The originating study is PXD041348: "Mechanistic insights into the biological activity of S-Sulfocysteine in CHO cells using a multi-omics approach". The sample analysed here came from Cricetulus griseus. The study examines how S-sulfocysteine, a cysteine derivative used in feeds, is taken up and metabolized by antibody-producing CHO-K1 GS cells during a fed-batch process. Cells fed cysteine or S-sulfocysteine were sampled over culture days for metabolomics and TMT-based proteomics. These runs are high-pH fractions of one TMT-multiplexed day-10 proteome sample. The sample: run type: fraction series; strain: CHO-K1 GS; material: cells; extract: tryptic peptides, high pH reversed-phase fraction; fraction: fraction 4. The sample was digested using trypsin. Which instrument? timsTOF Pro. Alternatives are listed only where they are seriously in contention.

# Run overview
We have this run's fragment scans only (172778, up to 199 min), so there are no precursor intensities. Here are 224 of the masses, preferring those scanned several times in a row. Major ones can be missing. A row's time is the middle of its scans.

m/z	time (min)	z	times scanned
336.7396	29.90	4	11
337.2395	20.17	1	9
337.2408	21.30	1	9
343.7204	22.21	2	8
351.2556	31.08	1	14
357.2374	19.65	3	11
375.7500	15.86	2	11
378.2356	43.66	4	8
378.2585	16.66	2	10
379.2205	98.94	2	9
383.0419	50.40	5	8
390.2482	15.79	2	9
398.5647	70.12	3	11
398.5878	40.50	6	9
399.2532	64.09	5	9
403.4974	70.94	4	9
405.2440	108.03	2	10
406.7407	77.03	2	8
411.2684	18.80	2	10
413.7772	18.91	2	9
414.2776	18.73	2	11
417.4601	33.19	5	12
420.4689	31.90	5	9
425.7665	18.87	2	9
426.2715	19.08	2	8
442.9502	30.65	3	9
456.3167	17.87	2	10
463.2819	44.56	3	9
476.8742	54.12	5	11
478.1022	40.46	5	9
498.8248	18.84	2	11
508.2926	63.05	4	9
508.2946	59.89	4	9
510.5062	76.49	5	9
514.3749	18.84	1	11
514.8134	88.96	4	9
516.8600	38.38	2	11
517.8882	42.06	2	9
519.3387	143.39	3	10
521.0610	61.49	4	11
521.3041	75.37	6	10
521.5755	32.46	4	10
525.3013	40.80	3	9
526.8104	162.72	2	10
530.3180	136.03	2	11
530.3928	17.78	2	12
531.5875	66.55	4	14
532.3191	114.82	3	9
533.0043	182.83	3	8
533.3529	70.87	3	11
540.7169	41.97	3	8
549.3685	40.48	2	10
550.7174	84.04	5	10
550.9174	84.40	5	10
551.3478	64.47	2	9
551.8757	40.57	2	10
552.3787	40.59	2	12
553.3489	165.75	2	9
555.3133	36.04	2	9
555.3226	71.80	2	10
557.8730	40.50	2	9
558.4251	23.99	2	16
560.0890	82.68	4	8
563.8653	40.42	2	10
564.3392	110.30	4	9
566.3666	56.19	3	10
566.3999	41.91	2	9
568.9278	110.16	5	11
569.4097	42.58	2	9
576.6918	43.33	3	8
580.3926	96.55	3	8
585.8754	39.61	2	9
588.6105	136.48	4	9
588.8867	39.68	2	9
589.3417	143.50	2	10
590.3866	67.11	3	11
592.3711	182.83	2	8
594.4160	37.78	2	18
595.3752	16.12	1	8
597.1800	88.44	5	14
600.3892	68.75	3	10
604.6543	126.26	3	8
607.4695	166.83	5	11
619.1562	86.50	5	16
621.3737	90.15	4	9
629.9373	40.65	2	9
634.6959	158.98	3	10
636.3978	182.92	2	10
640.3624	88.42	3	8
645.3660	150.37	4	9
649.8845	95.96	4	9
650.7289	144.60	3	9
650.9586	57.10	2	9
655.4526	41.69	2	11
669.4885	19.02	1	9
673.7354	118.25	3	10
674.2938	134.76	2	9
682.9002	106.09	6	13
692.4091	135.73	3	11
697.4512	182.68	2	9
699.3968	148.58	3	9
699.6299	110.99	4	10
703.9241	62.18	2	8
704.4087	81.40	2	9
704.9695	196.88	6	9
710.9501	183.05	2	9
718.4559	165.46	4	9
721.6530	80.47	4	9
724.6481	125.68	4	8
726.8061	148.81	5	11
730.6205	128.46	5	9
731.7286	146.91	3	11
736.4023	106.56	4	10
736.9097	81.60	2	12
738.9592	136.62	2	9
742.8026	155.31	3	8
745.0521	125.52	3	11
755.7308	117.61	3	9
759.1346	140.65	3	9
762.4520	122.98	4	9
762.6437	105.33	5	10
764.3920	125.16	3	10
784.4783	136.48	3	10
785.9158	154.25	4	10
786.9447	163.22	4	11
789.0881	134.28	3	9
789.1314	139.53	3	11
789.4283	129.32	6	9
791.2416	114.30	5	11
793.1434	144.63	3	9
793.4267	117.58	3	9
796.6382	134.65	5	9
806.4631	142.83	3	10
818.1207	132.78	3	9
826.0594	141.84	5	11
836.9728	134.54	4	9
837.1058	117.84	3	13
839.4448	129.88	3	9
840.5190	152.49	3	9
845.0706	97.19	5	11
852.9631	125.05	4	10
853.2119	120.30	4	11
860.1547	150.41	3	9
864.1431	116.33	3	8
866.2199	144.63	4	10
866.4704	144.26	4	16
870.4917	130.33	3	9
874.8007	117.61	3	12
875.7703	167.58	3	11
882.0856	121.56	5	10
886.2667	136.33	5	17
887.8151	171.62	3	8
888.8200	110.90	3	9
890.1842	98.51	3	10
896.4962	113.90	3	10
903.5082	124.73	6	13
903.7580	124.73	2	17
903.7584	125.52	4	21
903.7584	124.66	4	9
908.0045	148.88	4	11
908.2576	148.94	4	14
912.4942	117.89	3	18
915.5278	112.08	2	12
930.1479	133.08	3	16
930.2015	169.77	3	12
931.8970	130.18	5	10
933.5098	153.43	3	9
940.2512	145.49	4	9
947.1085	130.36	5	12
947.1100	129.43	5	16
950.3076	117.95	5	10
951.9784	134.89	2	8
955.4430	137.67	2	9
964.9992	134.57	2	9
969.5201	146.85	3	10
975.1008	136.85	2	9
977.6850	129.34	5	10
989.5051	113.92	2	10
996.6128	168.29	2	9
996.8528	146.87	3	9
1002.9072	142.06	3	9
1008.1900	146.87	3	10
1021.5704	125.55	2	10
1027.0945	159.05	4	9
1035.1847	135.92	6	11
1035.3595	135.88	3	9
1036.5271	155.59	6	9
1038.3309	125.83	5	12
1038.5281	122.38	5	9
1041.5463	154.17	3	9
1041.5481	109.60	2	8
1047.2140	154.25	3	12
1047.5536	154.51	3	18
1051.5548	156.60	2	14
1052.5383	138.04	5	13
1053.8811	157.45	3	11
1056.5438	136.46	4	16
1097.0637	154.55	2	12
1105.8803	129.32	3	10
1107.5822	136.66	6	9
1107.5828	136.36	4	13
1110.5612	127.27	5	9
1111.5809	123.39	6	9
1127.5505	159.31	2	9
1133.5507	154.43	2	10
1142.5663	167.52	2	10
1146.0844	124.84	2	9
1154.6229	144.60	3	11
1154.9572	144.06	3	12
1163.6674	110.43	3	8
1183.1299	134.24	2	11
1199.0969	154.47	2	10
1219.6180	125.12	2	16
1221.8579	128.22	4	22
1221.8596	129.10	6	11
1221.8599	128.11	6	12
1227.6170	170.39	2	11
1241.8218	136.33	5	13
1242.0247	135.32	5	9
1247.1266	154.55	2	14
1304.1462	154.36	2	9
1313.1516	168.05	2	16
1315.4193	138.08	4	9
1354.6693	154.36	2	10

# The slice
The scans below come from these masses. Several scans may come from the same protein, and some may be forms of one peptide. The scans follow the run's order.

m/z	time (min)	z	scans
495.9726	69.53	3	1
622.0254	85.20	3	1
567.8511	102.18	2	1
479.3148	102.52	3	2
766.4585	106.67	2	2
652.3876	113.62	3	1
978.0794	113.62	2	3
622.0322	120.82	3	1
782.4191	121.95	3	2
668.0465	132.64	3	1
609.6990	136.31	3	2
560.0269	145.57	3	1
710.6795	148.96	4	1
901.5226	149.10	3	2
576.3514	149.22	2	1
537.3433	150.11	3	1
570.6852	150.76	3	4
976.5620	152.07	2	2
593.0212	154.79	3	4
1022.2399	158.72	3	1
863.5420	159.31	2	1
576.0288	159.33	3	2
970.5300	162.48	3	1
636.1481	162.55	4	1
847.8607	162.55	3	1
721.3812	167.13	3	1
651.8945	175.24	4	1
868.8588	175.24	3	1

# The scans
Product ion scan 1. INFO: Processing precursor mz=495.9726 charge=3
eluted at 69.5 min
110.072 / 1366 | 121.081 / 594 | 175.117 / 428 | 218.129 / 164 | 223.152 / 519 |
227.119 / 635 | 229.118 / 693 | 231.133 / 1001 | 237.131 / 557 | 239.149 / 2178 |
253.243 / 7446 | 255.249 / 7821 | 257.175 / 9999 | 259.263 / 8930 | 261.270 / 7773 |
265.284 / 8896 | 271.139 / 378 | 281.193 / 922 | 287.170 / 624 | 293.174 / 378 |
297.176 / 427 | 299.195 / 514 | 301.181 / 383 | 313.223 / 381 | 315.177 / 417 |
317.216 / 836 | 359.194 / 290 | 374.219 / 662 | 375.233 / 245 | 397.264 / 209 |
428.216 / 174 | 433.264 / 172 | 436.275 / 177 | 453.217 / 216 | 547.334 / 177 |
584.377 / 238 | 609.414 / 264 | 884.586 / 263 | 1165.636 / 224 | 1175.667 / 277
Marked peaks: none made
Peptide call: unassigned

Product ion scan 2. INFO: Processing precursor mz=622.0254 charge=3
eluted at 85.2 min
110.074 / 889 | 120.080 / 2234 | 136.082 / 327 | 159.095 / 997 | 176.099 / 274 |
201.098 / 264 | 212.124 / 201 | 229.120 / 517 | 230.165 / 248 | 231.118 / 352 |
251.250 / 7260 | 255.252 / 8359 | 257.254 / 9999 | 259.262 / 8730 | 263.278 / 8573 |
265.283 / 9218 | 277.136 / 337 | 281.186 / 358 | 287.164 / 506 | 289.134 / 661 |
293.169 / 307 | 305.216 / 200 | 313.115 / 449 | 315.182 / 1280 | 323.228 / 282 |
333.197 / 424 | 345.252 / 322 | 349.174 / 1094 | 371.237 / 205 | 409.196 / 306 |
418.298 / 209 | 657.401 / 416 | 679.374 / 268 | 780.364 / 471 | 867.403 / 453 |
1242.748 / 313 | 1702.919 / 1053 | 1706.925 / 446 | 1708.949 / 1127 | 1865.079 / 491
Marked peaks:
780.364	y8
867.403	y9
657.401	b7^2
120.080	immonium F
305.216	tag ion
Peptide call: [TMTpro]-K[TMTpro]LFSGATMASSR
Estimated probability: 90%
From: Glucagon receptor (H671_7g18347, A0A061HWS1)

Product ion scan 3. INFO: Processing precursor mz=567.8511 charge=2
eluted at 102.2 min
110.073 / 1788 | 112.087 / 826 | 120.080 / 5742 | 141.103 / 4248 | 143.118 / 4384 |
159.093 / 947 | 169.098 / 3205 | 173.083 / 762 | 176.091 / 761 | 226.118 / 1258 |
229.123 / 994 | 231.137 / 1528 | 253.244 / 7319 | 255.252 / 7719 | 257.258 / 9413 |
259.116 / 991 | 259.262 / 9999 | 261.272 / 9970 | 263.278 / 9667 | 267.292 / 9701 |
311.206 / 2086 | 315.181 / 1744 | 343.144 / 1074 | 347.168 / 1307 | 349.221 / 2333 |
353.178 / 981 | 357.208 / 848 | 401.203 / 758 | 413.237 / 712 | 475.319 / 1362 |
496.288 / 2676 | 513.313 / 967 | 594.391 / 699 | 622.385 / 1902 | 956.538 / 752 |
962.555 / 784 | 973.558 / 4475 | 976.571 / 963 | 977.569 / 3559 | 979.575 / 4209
Marked peaks:
513.313	y5
475.319	b2
622.385	b3
496.288	y5-NH3
594.391	a3
112.087	immonium R-NH3
120.080	immonium F
Peptide call: [TMTpro]-GLFPAGIR
Estimated probability: 90%
From: Glucagon receptor (H671_7g18347, A0A061HWS1)

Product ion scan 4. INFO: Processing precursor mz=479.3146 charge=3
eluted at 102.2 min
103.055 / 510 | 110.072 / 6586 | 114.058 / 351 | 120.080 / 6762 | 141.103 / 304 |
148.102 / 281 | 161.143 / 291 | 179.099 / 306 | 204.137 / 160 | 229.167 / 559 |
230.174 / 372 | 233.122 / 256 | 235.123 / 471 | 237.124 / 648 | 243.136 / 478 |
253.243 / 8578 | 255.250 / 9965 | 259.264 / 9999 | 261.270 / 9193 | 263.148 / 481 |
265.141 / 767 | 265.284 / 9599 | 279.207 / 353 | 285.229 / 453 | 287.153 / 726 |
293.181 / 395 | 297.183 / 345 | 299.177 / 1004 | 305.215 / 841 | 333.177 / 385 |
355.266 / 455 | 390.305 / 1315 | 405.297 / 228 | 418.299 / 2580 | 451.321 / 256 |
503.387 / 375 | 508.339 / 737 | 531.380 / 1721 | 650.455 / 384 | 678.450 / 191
Marked peaks:
451.321	y1
508.339	y2
418.299	b1
531.380	b2
678.450	b3
390.305	a1
503.387	a2
650.455	a3
110.072	immonium H
120.080	immonium F
305.215	tag ion
Peptide call: [TMTpro]-IIFLHGK[TMTpro]
Estimated probability: 40%
From: m7GpppX diphosphatase (Dcps, G3HFJ1), if the peptide is right

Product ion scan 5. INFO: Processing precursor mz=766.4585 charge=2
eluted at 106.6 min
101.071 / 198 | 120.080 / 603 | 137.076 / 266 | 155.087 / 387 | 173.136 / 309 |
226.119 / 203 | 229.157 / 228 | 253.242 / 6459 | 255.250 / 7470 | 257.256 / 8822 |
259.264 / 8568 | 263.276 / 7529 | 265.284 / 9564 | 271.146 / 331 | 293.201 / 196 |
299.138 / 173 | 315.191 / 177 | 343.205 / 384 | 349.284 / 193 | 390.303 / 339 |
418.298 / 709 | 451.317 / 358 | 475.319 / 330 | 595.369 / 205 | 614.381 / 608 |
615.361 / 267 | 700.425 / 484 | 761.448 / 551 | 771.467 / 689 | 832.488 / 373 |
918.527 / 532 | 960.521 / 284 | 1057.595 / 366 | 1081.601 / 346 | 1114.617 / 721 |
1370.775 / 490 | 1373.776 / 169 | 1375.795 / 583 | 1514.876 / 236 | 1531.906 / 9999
Marked peaks:
451.317	y1
614.381	y2
761.448	y3
832.488	y4
1057.595	y6
1114.617	y7
418.298	b1
475.319	b2
700.425	b4
771.467	b5
918.527	b6
1081.601	b7
390.303	a1
1531.906	precursor
101.071	immonium Q
120.080	immonium F
Peptide call: [TMTpro]-LGPQAFYK[TMTpro]
Estimated probability: 90%
From: Glucagon receptor (H671_7g18347, A0A061HWS1)

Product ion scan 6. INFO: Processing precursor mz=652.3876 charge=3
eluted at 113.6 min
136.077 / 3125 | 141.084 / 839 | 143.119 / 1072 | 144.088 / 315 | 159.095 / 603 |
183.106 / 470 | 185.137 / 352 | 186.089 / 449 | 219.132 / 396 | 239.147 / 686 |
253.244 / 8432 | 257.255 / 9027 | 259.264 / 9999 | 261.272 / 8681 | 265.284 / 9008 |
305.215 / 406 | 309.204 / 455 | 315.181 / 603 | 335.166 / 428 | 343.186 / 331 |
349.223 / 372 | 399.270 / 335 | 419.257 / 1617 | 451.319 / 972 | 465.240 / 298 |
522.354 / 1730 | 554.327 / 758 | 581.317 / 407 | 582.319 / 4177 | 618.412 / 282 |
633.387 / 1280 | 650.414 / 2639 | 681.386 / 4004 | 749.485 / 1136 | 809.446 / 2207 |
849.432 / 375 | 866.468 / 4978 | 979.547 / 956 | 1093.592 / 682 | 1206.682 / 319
Marked peaks:
451.319	y1
522.354	y2
650.414	y3
749.485	y4
419.257	b1
582.319	b2
681.386	b3
809.446	b4
866.468	b5
979.547	b6
1093.592	b7
1206.682	b8
633.387	y3-NH3
849.432	b5-NH3
554.327	a2
136.077	immonium Y
305.215	tag ion
Peptide call: [TMTpro]-NYVQGINLVQAK[TMTpro]
Estimated probability: 99%
From: Glucagon receptor (H671_7g18347, A0A061HWS1)

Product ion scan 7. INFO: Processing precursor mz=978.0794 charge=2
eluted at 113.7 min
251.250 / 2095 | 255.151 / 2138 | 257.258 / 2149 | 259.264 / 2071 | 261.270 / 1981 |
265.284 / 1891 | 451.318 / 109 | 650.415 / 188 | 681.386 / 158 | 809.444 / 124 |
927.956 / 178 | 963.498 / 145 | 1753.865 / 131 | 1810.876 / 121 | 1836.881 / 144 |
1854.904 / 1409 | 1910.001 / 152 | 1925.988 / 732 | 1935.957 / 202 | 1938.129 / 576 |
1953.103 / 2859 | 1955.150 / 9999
Same neutral mass as scan 6, in a different charge state and at about the same time. Recurring here: scan 6's b3, b4, y1 and y3.
Marked peaks:
451.318	y1
650.415	y3
681.386	b3
809.444	b4
1955.150	precursor
Peptide call: [TMTpro]-NYVQGINLVQAK[TMTpro]
Estimated probability: 90%
From: Glucagon receptor (H671_7g18347, A0A061HWS1)

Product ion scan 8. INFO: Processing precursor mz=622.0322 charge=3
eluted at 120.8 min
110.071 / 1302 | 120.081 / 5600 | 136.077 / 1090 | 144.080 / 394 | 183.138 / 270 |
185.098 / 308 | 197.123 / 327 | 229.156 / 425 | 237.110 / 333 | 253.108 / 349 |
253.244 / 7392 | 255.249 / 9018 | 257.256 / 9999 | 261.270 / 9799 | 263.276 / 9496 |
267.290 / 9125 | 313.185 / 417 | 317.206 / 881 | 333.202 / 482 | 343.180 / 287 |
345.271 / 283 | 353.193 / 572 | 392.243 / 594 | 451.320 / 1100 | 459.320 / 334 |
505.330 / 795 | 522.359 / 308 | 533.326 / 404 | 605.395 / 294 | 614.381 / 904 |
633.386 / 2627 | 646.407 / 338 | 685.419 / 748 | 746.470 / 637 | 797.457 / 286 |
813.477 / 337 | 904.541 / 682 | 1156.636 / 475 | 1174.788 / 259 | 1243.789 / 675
Marked peaks:
451.320	y1
614.381	y2
685.419	y3
813.477	y4
392.243	b1
505.330	b2
633.386	b3
746.470	b4
904.541	b6
605.395	a3
120.081	immonium F
136.077	immonium Y
Peptide call: [TMTpro]-SLQLTGFQAYK[TMTpro]
Estimated probability: 99%
From: a variant or close relative of Porphobilinogen deaminase (H671_4g12995, A0A061I1P9)

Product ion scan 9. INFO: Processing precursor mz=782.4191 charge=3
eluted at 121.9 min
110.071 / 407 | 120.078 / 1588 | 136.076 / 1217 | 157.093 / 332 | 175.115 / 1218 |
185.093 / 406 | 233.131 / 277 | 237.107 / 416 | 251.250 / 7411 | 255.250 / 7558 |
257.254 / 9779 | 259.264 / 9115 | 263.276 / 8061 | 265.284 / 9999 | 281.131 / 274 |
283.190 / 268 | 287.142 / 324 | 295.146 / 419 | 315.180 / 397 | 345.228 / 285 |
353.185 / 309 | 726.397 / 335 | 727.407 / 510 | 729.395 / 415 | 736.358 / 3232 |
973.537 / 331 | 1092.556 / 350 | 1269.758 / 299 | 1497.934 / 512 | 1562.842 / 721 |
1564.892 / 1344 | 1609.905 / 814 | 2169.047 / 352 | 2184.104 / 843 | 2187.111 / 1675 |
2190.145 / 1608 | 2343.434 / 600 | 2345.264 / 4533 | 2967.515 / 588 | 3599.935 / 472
Marked peaks:
736.358	y6
729.395	b4
1609.905	b9
120.078	immonium F
136.076	immonium Y
Peptide call: [TMTpro]-GYGFVSFK[TMTpro]DPSDYVR
Estimated probability: 60%
From: RNA-binding protein 42 (A0A8C2MHS8), if the peptide is right

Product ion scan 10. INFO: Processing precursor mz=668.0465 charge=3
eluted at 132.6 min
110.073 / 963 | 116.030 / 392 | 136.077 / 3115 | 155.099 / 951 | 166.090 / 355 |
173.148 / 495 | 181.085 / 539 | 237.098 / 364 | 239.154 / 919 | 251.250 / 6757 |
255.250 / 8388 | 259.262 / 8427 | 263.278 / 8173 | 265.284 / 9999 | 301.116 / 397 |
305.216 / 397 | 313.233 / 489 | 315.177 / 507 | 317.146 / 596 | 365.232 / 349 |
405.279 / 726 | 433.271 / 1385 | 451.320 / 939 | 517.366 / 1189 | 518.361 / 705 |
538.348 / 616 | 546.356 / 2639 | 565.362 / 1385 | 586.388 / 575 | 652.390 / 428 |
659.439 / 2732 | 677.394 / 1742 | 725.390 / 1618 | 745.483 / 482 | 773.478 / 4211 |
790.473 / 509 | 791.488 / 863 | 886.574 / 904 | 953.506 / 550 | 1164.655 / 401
Marked peaks:
451.320	y1
565.362	y2
725.390	y3
953.506	y5
433.271	b1
546.356	b2
659.439	b3
773.478	b4
886.574	b5
1164.655	b7
405.279	a1
518.361	a2
745.483	a4
136.077	immonium Y
305.216	tag ion
Peptide call: [TMTpro]-QILNIYDLC[Carbamidomethyl]NK[TMTpro]
Estimated probability: 99%
From: Porphobilinogen deaminase (H671_4g12995, A0A061I1P9)

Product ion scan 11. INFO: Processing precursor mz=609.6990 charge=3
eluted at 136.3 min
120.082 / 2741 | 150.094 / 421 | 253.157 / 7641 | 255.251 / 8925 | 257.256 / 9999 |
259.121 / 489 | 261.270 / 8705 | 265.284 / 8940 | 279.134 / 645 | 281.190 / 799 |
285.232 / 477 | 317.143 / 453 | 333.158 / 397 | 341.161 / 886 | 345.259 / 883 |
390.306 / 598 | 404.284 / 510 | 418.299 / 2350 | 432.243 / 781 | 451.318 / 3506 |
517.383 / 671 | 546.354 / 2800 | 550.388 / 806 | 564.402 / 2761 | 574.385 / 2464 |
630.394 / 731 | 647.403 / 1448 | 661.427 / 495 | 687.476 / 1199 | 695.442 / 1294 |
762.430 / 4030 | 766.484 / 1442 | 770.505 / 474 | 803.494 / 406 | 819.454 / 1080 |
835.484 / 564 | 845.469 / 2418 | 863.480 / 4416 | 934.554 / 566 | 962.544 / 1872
Marked peaks:
451.318	y1
564.402	y2
695.442	y3
766.484	y4
418.299	b1
546.354	b2
647.403	b3
762.430	b4
863.480	b5
962.544	b6
845.469	b5-H2O
390.306	a1
835.484	a5
934.554	a6
Peptide call: [TMTpro]-IQTDTVVAMLK[TMTpro]
Estimated probability: 99%
From: Porphobilinogen deaminase (H671_4g12995, A0A061I1P9)

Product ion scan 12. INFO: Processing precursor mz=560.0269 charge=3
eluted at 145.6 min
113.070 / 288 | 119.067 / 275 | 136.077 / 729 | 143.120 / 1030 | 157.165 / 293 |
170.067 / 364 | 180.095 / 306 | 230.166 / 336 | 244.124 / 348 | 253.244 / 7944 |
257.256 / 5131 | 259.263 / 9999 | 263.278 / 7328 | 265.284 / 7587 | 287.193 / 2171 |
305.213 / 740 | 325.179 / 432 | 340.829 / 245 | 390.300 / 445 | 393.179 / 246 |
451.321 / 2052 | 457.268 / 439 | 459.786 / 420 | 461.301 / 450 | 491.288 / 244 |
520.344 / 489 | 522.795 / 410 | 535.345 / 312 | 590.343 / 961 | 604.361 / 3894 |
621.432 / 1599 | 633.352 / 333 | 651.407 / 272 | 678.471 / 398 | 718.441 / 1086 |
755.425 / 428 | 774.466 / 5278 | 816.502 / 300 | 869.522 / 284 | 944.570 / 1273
Marked peaks:
451.321	y1
604.361	b3
774.466	b5
944.570	b7
305.213	tag ion
Peptide call: [TMTpro]-ELGLGLGLGLK[TMTpro]
Estimated probability: 60%
From: RNA-binding protein 42 (A0A8C2MHS8), if the peptide is right

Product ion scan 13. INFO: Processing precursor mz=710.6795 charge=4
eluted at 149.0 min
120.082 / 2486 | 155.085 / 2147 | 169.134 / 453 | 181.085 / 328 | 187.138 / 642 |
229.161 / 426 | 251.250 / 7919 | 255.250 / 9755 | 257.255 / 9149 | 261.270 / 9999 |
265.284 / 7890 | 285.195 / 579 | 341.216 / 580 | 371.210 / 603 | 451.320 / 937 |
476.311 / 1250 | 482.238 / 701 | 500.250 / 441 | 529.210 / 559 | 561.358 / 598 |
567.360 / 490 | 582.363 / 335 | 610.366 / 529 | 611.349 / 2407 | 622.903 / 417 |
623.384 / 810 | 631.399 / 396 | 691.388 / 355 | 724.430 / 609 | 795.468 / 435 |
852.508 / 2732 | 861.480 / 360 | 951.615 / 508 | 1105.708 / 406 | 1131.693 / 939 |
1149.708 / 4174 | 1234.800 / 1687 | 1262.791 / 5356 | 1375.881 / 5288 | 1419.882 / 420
Marked peaks:
451.320	y1
611.349	y2
724.430	y3
795.468	y4
852.508	y5
951.615	b3
476.311	b3^2
1149.708	b5
1262.791	b6
1375.881	b7
1131.693	b5-H2O
622.903	b6-H2O^2
623.384	b6-NH3^2
1234.800	a6
500.250	PPGFT internal
120.082	immonium F
Peptide call: [TMTpro]-K[TMTpro]DVPTILPPGFTIGAIC[Carbamidomethyl]K[TMTpro]
Estimated probability: 99%
From: Porphobilinogen deaminase (H671_4g12995, A0A061I1P9)

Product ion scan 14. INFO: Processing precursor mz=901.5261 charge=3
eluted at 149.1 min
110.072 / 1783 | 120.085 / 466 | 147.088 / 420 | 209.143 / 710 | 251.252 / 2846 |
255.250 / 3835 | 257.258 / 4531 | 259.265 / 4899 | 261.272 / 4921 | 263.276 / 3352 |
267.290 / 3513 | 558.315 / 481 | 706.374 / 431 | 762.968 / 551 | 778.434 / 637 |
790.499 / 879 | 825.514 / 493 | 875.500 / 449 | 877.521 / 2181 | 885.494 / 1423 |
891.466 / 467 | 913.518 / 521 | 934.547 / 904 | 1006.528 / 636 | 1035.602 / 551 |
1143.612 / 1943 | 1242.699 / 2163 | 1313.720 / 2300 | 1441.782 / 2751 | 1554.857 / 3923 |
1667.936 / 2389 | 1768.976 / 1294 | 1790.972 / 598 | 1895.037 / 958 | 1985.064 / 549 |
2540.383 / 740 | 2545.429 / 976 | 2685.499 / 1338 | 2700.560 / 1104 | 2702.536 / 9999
Marked peaks:
790.499	y4
934.547	y6
1035.602	y7
778.434	b4
877.521	b5
1143.612	b7
1242.699	b8
1313.720	b9
1441.782	b10
1554.857	b11
1667.936	b12
1768.976	b13
913.518	b14^2
1895.037	b15-H2O
2702.536	precursor
110.072	immonium H
Peptide call: [TMTpro]-TPFQVEHVAQLLTGSPELK[TMTpro]
Estimated probability: 90%
From: m7GpppX diphosphatase (Dcps, G3HFJ1)

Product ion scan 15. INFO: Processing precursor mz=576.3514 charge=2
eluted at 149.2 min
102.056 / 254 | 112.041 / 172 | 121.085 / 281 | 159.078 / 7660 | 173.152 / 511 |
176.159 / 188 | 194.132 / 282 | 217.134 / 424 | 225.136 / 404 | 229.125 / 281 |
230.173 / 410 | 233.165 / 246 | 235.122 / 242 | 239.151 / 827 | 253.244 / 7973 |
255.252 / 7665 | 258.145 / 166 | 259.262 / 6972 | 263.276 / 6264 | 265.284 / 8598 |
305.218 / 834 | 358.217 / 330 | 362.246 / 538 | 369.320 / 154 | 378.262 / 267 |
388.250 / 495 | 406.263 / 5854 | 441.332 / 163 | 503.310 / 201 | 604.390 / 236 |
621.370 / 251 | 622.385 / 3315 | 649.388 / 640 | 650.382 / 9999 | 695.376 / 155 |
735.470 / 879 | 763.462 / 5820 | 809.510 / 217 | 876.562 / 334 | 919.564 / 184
Marked peaks:
649.388	y6
406.263	b1
503.310	b2
650.382	b3
763.462	b4
876.562	b5
102.056	y1-H2O
159.078	y2-H2O
258.145	y3-H2O
378.262	a1
622.385	a3
735.470	a4
Peptide call: [TMTpro]-TPFLLVGT
Estimated probability: 95%
From: Cell division control protein 42 homolog (Cdc42, G3HIM4)

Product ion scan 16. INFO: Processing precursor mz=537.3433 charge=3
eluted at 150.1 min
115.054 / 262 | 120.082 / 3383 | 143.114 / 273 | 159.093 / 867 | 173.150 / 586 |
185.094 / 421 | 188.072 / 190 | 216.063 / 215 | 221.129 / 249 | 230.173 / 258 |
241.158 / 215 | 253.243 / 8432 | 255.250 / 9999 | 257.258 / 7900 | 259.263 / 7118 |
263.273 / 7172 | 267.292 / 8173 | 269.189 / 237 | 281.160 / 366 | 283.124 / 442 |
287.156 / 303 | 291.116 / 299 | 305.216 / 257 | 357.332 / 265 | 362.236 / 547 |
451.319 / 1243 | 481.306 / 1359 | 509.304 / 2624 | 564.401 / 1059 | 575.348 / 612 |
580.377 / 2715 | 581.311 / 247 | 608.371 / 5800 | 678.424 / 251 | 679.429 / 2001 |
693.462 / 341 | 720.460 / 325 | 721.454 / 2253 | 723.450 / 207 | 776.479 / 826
Marked peaks:
451.319	y1
564.401	y2
679.429	y3
776.479	y4
362.236	b1
509.304	b2
608.371	b3
721.454	b4
481.306	a2
580.377	a3
693.462	a4
120.082	immonium F
305.216	tag ion
Peptide call: [TMTpro]-GFVLIPDLK[TMTpro]
Estimated probability: 99%
From: m7GpppX diphosphatase (Dcps, G3HFJ1)

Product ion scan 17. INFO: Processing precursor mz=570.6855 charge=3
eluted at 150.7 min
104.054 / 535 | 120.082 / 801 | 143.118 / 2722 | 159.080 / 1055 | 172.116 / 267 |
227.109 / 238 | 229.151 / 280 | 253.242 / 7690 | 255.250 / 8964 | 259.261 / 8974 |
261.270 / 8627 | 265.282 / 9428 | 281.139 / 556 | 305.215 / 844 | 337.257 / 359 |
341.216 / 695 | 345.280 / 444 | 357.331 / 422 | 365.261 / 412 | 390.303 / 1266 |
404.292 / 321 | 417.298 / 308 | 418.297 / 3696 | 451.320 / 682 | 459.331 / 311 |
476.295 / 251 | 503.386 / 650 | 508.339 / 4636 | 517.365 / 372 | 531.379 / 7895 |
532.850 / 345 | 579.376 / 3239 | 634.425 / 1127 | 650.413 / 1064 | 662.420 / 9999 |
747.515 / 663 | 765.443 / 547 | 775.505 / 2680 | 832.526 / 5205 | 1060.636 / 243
Marked peaks:
451.320	y1
508.339	y2
579.376	y3
650.413	y4
765.443	y5
418.297	b1
531.379	b2
662.420	b3
775.505	b4
832.526	b5
1060.636	b7
390.303	a1
503.386	a2
634.425	a3
104.054	immonium M
305.215	tag ion
Peptide call: [TMTpro]-ILMLGLDAAGK[TMTpro]
Estimated probability: 99%
From: ADP-ribosylation factor 6 (Arf6, G3IMU0)

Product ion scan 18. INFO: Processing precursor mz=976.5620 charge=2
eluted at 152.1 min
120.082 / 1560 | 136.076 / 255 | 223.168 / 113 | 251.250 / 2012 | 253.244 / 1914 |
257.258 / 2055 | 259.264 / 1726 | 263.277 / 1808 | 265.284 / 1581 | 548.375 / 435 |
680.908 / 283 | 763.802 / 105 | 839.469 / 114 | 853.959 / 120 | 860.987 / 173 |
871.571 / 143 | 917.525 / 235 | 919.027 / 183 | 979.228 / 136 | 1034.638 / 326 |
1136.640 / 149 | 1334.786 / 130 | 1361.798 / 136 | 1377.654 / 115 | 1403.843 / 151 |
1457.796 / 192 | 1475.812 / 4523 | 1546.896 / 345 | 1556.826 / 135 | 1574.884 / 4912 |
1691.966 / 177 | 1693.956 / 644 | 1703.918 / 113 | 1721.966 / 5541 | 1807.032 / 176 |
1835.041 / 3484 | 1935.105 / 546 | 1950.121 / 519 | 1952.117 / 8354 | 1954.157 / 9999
Marked peaks:
871.571	b5
1034.638	b6
680.908	b9^2
1475.812	b10
1574.884	b11
1721.966	b12
1835.041	b13
1457.796	b10-H2O
1703.918	b12-H2O
1546.896	a11
1693.956	a12
1952.117	precursor
120.082	immonium F
136.076	immonium Y
Peptide call: [TMTpro]-LRPLSYPQTDVFLV
Estimated probability: 99%
From: Cell division control protein 42 homolog (Cdc42, G3HIM4)

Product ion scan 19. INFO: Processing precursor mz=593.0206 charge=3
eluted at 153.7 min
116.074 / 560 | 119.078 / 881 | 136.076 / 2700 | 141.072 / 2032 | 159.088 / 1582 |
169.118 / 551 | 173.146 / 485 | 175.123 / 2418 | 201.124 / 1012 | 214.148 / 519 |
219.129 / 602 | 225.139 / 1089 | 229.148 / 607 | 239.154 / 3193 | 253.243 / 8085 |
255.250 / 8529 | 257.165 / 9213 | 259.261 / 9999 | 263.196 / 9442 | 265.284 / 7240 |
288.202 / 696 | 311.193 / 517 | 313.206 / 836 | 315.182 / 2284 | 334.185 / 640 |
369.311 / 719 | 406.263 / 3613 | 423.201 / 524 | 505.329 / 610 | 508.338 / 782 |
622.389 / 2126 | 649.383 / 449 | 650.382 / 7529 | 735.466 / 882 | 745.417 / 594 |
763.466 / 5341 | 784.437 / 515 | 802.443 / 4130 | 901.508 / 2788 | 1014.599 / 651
Against scan 15, the neutral mass is about 625.35 Da heavier. Shared peaks include scan 15's b1, b3 and b4.
Marked peaks:
288.202	y2
745.417	y6
802.443	y7
901.508	y8
1014.599	y9
406.263	b1
650.382	b3
763.466	b4
784.437	y7-H2O
622.389	a3
735.466	a4
Peptide call: [TMTpro]-TPFLLVGTQIDLR
Estimated probability: 99%
From: Cell division control protein 42 homolog (Cdc42, G3HIM4)

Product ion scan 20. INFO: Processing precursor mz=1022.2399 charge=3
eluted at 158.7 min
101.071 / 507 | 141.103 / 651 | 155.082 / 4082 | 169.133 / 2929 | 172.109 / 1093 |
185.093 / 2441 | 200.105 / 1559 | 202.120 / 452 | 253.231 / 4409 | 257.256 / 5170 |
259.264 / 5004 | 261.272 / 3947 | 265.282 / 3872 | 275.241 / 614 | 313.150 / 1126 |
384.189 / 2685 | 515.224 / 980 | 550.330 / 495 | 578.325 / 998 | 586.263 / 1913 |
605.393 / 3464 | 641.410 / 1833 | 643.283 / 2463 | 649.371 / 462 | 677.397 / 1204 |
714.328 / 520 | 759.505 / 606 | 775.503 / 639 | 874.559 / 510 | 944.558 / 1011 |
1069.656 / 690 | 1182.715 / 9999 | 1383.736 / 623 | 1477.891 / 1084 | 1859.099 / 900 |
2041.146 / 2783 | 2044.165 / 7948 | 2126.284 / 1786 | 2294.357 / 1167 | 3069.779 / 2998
Marked peaks:
605.393	y3
775.503	y5
874.559	y6
1182.715	y10
1477.891	y13
1859.099	y18
2126.284	y21
2294.357	y23
185.093	b2
313.150	b3
384.189	b4
515.224	b5
586.263	b6
643.283	b7
714.328	b8
101.071	immonium Q
Peptide call: [Acetyl]-AAQAMAGAGPAPGLPVAGGPVVPGPGVGLPGK[TMTpro]
Estimated probability: 90%
From: RNA-binding protein 42 (A0A8C2MHS8)

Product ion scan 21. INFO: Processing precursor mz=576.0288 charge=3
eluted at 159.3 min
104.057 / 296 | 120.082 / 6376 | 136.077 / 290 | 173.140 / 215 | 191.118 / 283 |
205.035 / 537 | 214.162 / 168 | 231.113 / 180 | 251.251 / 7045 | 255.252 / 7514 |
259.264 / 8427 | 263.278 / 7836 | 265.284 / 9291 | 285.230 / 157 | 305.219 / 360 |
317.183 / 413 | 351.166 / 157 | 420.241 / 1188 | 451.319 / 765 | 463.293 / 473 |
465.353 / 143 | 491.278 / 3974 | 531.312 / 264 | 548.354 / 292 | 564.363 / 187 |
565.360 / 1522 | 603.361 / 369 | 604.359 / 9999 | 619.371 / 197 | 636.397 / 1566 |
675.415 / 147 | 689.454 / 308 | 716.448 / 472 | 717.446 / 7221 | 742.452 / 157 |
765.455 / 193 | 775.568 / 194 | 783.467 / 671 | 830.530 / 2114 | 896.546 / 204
Marked peaks:
451.319	y1
565.360	y2
636.397	y3
783.467	y4
896.546	y5
420.241	b1
491.278	b2
604.359	b3
717.446	b4
830.530	b5
619.371	y3-NH3
765.455	y4-H2O
689.454	a4
120.082	immonium F
Peptide call: [TMTpro]-DAIILIFANK[TMTpro]
Estimated probability: 95%
From: ADP-ribosylation factor 6 (Arf6, G3IMU0)

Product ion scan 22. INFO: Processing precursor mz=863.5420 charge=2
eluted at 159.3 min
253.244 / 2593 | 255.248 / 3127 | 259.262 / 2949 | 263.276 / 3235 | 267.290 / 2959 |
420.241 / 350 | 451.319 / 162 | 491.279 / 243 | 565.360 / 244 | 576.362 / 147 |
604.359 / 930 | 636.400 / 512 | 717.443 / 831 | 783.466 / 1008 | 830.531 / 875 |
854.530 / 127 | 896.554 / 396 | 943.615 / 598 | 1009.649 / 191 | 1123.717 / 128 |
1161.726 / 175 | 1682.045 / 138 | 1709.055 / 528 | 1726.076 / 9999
Same neutral mass as scan 21, at another charge and at about the same time. The peaks in common include scan 21's b3, b4, b5, y1, y2, y3, y4 and y5.
Marked peaks:
451.319	y1
565.360	y2
636.400	y3
783.466	y4
896.554	y5
1009.649	y6
420.241	b1
491.279	b2
604.359	b3
717.443	b4
830.531	b5
943.615	b6
1161.726	b8
576.362	a3
854.530	precursor-H2O^2
1726.076	precursor
Peptide call: [TMTpro]-DAIILIFANK[TMTpro]
Estimated probability: 95%
From: ADP-ribosylation factor 6 (Arf6, G3IMU0)

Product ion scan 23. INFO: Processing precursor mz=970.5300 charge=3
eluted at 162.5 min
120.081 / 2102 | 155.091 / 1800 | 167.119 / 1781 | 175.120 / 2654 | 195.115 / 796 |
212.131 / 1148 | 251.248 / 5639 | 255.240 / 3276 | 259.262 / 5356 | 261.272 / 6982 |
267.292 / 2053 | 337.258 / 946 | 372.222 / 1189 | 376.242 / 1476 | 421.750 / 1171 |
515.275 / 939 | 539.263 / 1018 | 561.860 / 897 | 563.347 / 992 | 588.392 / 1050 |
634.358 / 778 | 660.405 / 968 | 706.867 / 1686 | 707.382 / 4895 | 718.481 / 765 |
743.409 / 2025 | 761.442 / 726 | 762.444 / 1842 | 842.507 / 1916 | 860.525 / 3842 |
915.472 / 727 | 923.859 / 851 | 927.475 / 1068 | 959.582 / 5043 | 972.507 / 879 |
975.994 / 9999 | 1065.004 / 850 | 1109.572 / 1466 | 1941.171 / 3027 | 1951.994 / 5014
Marked peaks:
175.120	y1
915.472	y9
972.507	y10
706.867	y14^2
927.475	y19^2
975.994	y20^2
660.405	b5
761.442	b6
860.525	b7
959.582	b8
842.507	b7-H2O
539.263	PPMVGG internal
120.081	immonium F
Peptide call: [TMTpro]-AAAAATVVPPMVGGPPFVGPVGFGPADR
Estimated probability: 90%
From: RNA-binding protein 42 (A0A8C2MHS8)

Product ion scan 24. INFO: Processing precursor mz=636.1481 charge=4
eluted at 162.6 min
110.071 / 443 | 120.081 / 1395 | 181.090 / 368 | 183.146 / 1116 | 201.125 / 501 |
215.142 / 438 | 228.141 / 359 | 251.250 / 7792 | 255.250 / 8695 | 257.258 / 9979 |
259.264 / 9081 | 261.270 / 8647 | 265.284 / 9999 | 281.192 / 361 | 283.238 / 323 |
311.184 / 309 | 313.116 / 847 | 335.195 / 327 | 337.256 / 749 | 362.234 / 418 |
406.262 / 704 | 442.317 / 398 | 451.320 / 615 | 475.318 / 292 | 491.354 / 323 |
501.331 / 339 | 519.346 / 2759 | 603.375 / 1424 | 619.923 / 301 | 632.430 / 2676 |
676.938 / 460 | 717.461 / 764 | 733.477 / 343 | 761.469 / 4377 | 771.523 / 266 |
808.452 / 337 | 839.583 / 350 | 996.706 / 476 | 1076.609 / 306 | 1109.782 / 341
Marked peaks:
451.320	y1
442.317	y2^2
996.706	y3
1109.782	y4
619.923	y5^2
676.938	y6^2
733.477	y7^2
406.262	b1
519.346	b2
632.430	b3
761.469	b4
1076.609	b7
501.331	b2-H2O
491.354	a2
Peptide call: [TMTpro]-TLLEISDLNELLK[TMTpro]K[TMTpro]
Estimated probability: 99%
From: Glucagon receptor (H671_7g18347, A0A061HWS1)

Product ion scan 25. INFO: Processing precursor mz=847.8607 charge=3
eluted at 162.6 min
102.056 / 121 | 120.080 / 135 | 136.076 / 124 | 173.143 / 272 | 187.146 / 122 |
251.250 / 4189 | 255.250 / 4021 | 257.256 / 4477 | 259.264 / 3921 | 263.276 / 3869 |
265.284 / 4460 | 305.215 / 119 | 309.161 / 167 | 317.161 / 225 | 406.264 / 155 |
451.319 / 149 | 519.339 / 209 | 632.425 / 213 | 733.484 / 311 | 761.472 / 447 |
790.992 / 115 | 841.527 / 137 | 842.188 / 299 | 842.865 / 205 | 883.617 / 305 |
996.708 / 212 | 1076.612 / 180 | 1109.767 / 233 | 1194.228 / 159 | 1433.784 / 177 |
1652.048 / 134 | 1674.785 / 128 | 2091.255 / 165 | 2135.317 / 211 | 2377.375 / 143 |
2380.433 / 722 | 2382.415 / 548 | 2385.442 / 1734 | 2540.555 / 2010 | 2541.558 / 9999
Same neutral mass as scan 24, at another charge and at about the same time. The peaks in common include scan 24's b1, b2, b3, b4, b7, y1, y3 and y7^2.
Marked peaks:
451.319	y1
883.617	y2
996.708	y3
733.484	y7^2
790.992	y8^2
406.264	b1
519.339	b2
632.425	b3
761.472	b4
1076.612	b7
2091.255	b13
842.188	precursor-NH3^3
2541.558	precursor
102.056	immonium E
305.215	tag ion
Peptide call: [TMTpro]-TLLEISDLNELLK[TMTpro]K[TMTpro]
Estimated probability: 90%
From: Glucagon receptor (H671_7g18347, A0A061HWS1)

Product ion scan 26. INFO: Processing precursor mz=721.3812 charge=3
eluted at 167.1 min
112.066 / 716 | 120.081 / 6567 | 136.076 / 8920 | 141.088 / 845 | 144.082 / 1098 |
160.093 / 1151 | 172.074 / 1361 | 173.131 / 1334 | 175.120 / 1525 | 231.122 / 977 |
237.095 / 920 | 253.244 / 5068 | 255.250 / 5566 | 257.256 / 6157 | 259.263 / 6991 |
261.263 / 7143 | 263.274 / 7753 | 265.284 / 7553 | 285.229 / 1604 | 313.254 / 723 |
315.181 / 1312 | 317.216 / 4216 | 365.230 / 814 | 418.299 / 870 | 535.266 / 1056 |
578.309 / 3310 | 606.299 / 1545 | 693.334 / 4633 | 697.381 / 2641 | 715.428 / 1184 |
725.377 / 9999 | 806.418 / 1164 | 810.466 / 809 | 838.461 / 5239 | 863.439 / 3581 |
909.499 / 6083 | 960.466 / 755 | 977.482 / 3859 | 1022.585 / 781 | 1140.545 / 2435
Marked peaks:
175.120	y1
535.266	y4
606.299	y5
693.334	y6
806.418	y7
863.439	y8
977.482	y9
1140.545	y10
578.309	b3
725.377	b4
838.461	b5
909.499	b6
1022.585	b7
697.381	a4
810.466	a5
120.081	immonium F
136.076	immonium Y
Peptide call: [TMTpro]-TDGFLALYNGLSASLC[Carbamidomethyl]R
Estimated probability: 99%
From: Glucagon receptor (H671_7g18347, A0A061HWS1)

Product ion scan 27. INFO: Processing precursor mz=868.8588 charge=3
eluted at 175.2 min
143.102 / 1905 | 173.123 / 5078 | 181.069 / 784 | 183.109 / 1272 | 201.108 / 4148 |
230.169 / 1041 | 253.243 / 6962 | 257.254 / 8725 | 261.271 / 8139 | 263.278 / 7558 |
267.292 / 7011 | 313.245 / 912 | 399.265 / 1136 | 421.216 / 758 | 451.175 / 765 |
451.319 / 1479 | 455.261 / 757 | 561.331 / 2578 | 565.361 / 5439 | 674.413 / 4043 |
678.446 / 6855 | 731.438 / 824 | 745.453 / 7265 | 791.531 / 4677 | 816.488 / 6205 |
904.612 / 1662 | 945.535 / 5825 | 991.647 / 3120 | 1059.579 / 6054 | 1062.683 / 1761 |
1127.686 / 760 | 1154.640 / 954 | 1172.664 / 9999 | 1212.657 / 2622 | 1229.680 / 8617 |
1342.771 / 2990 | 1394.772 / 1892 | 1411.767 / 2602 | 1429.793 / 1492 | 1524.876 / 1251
Marked peaks:
451.319	y1
565.361	y2
678.446	y3
791.531	y4
904.612	y5
991.647	y6
1062.683	y7
561.331	b3
674.413	b4
745.453	b5
816.488	b6
945.535	b7
1059.579	b8
1172.664	b9
1229.680	b10
1342.771	b11
1429.793	b12
1154.640	b9-H2O
1212.657	b10-NH3
1524.876	b13-H2O
Peptide call: [TMTpro]-GAQLAAENLGISLASLLLNK[TMTpro]
Estimated probability: 99%
From: Porphobilinogen deaminase (H671_4g12995, A0A061I1P9)

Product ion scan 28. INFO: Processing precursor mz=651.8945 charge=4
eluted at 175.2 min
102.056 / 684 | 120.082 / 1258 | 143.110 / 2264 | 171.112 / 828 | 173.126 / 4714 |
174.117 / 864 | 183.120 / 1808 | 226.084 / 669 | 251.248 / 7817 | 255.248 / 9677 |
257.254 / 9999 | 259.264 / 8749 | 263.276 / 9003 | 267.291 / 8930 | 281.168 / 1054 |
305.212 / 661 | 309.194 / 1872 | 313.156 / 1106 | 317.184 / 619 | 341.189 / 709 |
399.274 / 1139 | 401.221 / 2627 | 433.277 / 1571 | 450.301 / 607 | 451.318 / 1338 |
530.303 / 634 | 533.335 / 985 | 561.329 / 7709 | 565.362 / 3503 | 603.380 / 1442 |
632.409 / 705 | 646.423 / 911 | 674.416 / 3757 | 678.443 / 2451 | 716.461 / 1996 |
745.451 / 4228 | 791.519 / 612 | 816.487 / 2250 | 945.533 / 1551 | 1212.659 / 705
The same neutral mass as scan 27, at another charge and at about the same time. Shared peaks include scan 27's b4, b5, b6, b7, y1, y2, y3 and y4.
Marked peaks:
451.318	y1
565.362	y2
678.443	y3
791.519	y4
433.277	b2
561.329	b3
674.416	b4
745.451	b5
816.487	b6
945.533	b7
1212.659	b10-NH3
533.335	a3
646.423	a4
102.056	immonium E
305.212	tag ion
Peptide call: [TMTpro]-GAQLAAENLGISLASLLLNK[TMTpro]
Estimated probability: 99%
From: Porphobilinogen deaminase (H671_4g12995, A0A061I1P9)

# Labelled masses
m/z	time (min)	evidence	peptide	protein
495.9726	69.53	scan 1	no label	-
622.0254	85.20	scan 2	[TMTpro]-K[TMTpro]LFSGATMASSR	Glucagon receptor (A0A061HWS1)
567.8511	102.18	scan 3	[TMTpro]-GLFPAGIR	Glucagon receptor (A0A061HWS1)
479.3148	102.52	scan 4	[TMTpro]-IIFLHGK[TMTpro] (only a guess)	Dcps, if the peptide is right
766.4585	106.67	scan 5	[TMTpro]-LGPQAFYK[TMTpro]	Glucagon receptor (A0A061HWS1)
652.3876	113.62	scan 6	[TMTpro]-NYVQGINLVQAK[TMTpro]	Glucagon receptor (A0A061HWS1)
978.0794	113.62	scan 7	[TMTpro]-NYVQGINLVQAK[TMTpro]	Glucagon receptor (A0A061HWS1)
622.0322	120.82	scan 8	[TMTpro]-SLQLTGFQAYK[TMTpro]	a variant or close relative of Porphobilinogen deaminase (A0A061I1P9)
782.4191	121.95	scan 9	[TMTpro]-GYGFVSFK[TMTpro]DPSDYVR (uncertain)	RNA-binding protein 42 (A0A8C2MHS8), if the peptide is right
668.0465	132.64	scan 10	[TMTpro]-QILNIYDLC[Carbamidomethyl]NK[TMTpro]	Porphobilinogen deaminase (A0A061I1P9)
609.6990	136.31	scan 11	[TMTpro]-IQTDTVVAMLK[TMTpro]	Porphobilinogen deaminase (A0A061I1P9)
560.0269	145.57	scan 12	[TMTpro]-ELGLGLGLGLK[TMTpro] (uncertain)	RNA-binding protein 42 (A0A8C2MHS8), if the peptide is right
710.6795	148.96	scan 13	[TMTpro]-K[TMTpro]DVPTILPPGFTIGAIC[Carbamidomethyl]K[TMTpro]	Porphobilinogen deaminase (A0A061I1P9)
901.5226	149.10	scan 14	[TMTpro]-TPFQVEHVAQLLTGSPELK[TMTpro]	Dcps
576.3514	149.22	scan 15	[TMTpro]-TPFLLVGT	Cdc42
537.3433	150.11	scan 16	[TMTpro]-GFVLIPDLK[TMTpro]	Dcps
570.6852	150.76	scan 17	[TMTpro]-ILMLGLDAAGK[TMTpro]	Arf6
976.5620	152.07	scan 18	[TMTpro]-LRPLSYPQTDVFLV	Cdc42
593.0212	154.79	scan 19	[TMTpro]-TPFLLVGTQIDLR	Cdc42
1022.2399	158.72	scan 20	[Acetyl]-AAQAMAGAGPAPGLPVAGGPVVPGPGVGLPGK[TMTpro]	RNA-binding protein 42 (A0A8C2MHS8)
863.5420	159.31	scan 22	[TMTpro]-DAIILIFANK[TMTpro]	Arf6
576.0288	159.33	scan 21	[TMTpro]-DAIILIFANK[TMTpro]	Arf6
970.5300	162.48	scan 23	[TMTpro]-AAAAATVVPPMVGGPPFVGPVGFGPADR	RNA-binding protein 42 (A0A8C2MHS8)
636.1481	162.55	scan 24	[TMTpro]-TLLEISDLNELLK[TMTpro]K[TMTpro]	Glucagon receptor (A0A061HWS1)
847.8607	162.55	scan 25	[TMTpro]-TLLEISDLNELLK[TMTpro]K[TMTpro]	Glucagon receptor (A0A061HWS1)
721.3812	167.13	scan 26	[TMTpro]-TDGFLALYNGLSASLC[Carbamidomethyl]R	Glucagon receptor (A0A061HWS1)
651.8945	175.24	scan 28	[TMTpro]-GAQLAAENLGISLASLLLNK[TMTpro]	Porphobilinogen deaminase (A0A061I1P9)
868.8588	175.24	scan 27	[TMTpro]-GAQLAAENLGISLASLLLNK[TMTpro]	Porphobilinogen deaminase (A0A061I1P9)

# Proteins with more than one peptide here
- Scans 2, 3, 5, 6, 7, 24, 25 and 26: 6 peptides of Glucagon receptor (H671_7g18347, A0A061HWS1). These scans cover residues 54-67, 133-144, 212-228, 317-328 and 405-420 of its 983 residues.
- Scans 8, 10, 11, 13, 27 and 28: 5 peptides of Porphobilinogen deaminase (H671_4g12995, A0A061I1P9) or of its close relatives.
- Scans 14 and 16: 2 peptides of m7GpppX diphosphatase (Dcps, G3HFJ1). These scans cover residues 86-104 and 198-206 of its 339 residues. Scan 4 may belong here too.
- Scans 15, 18 and 19: 3 peptides of Cell division control protein 42 homolog (Cdc42, G3HIM4). These scans cover residues 67-80 and 108-120 of its 191 residues.
- Scans 17, 21 and 22: 2 peptides of ADP-ribosylation factor 6 (Arf6, G3IMU0). These scans cover residues 16-26 and 114-123 of its 175 residues.
- Scans 20 and 23: 2 peptides of RNA-binding protein 42 (A0A8C2MHS8). These scans cover residues 1-32 and 101-128 of its 478 residues. Scans 9 and 12 may belong here too.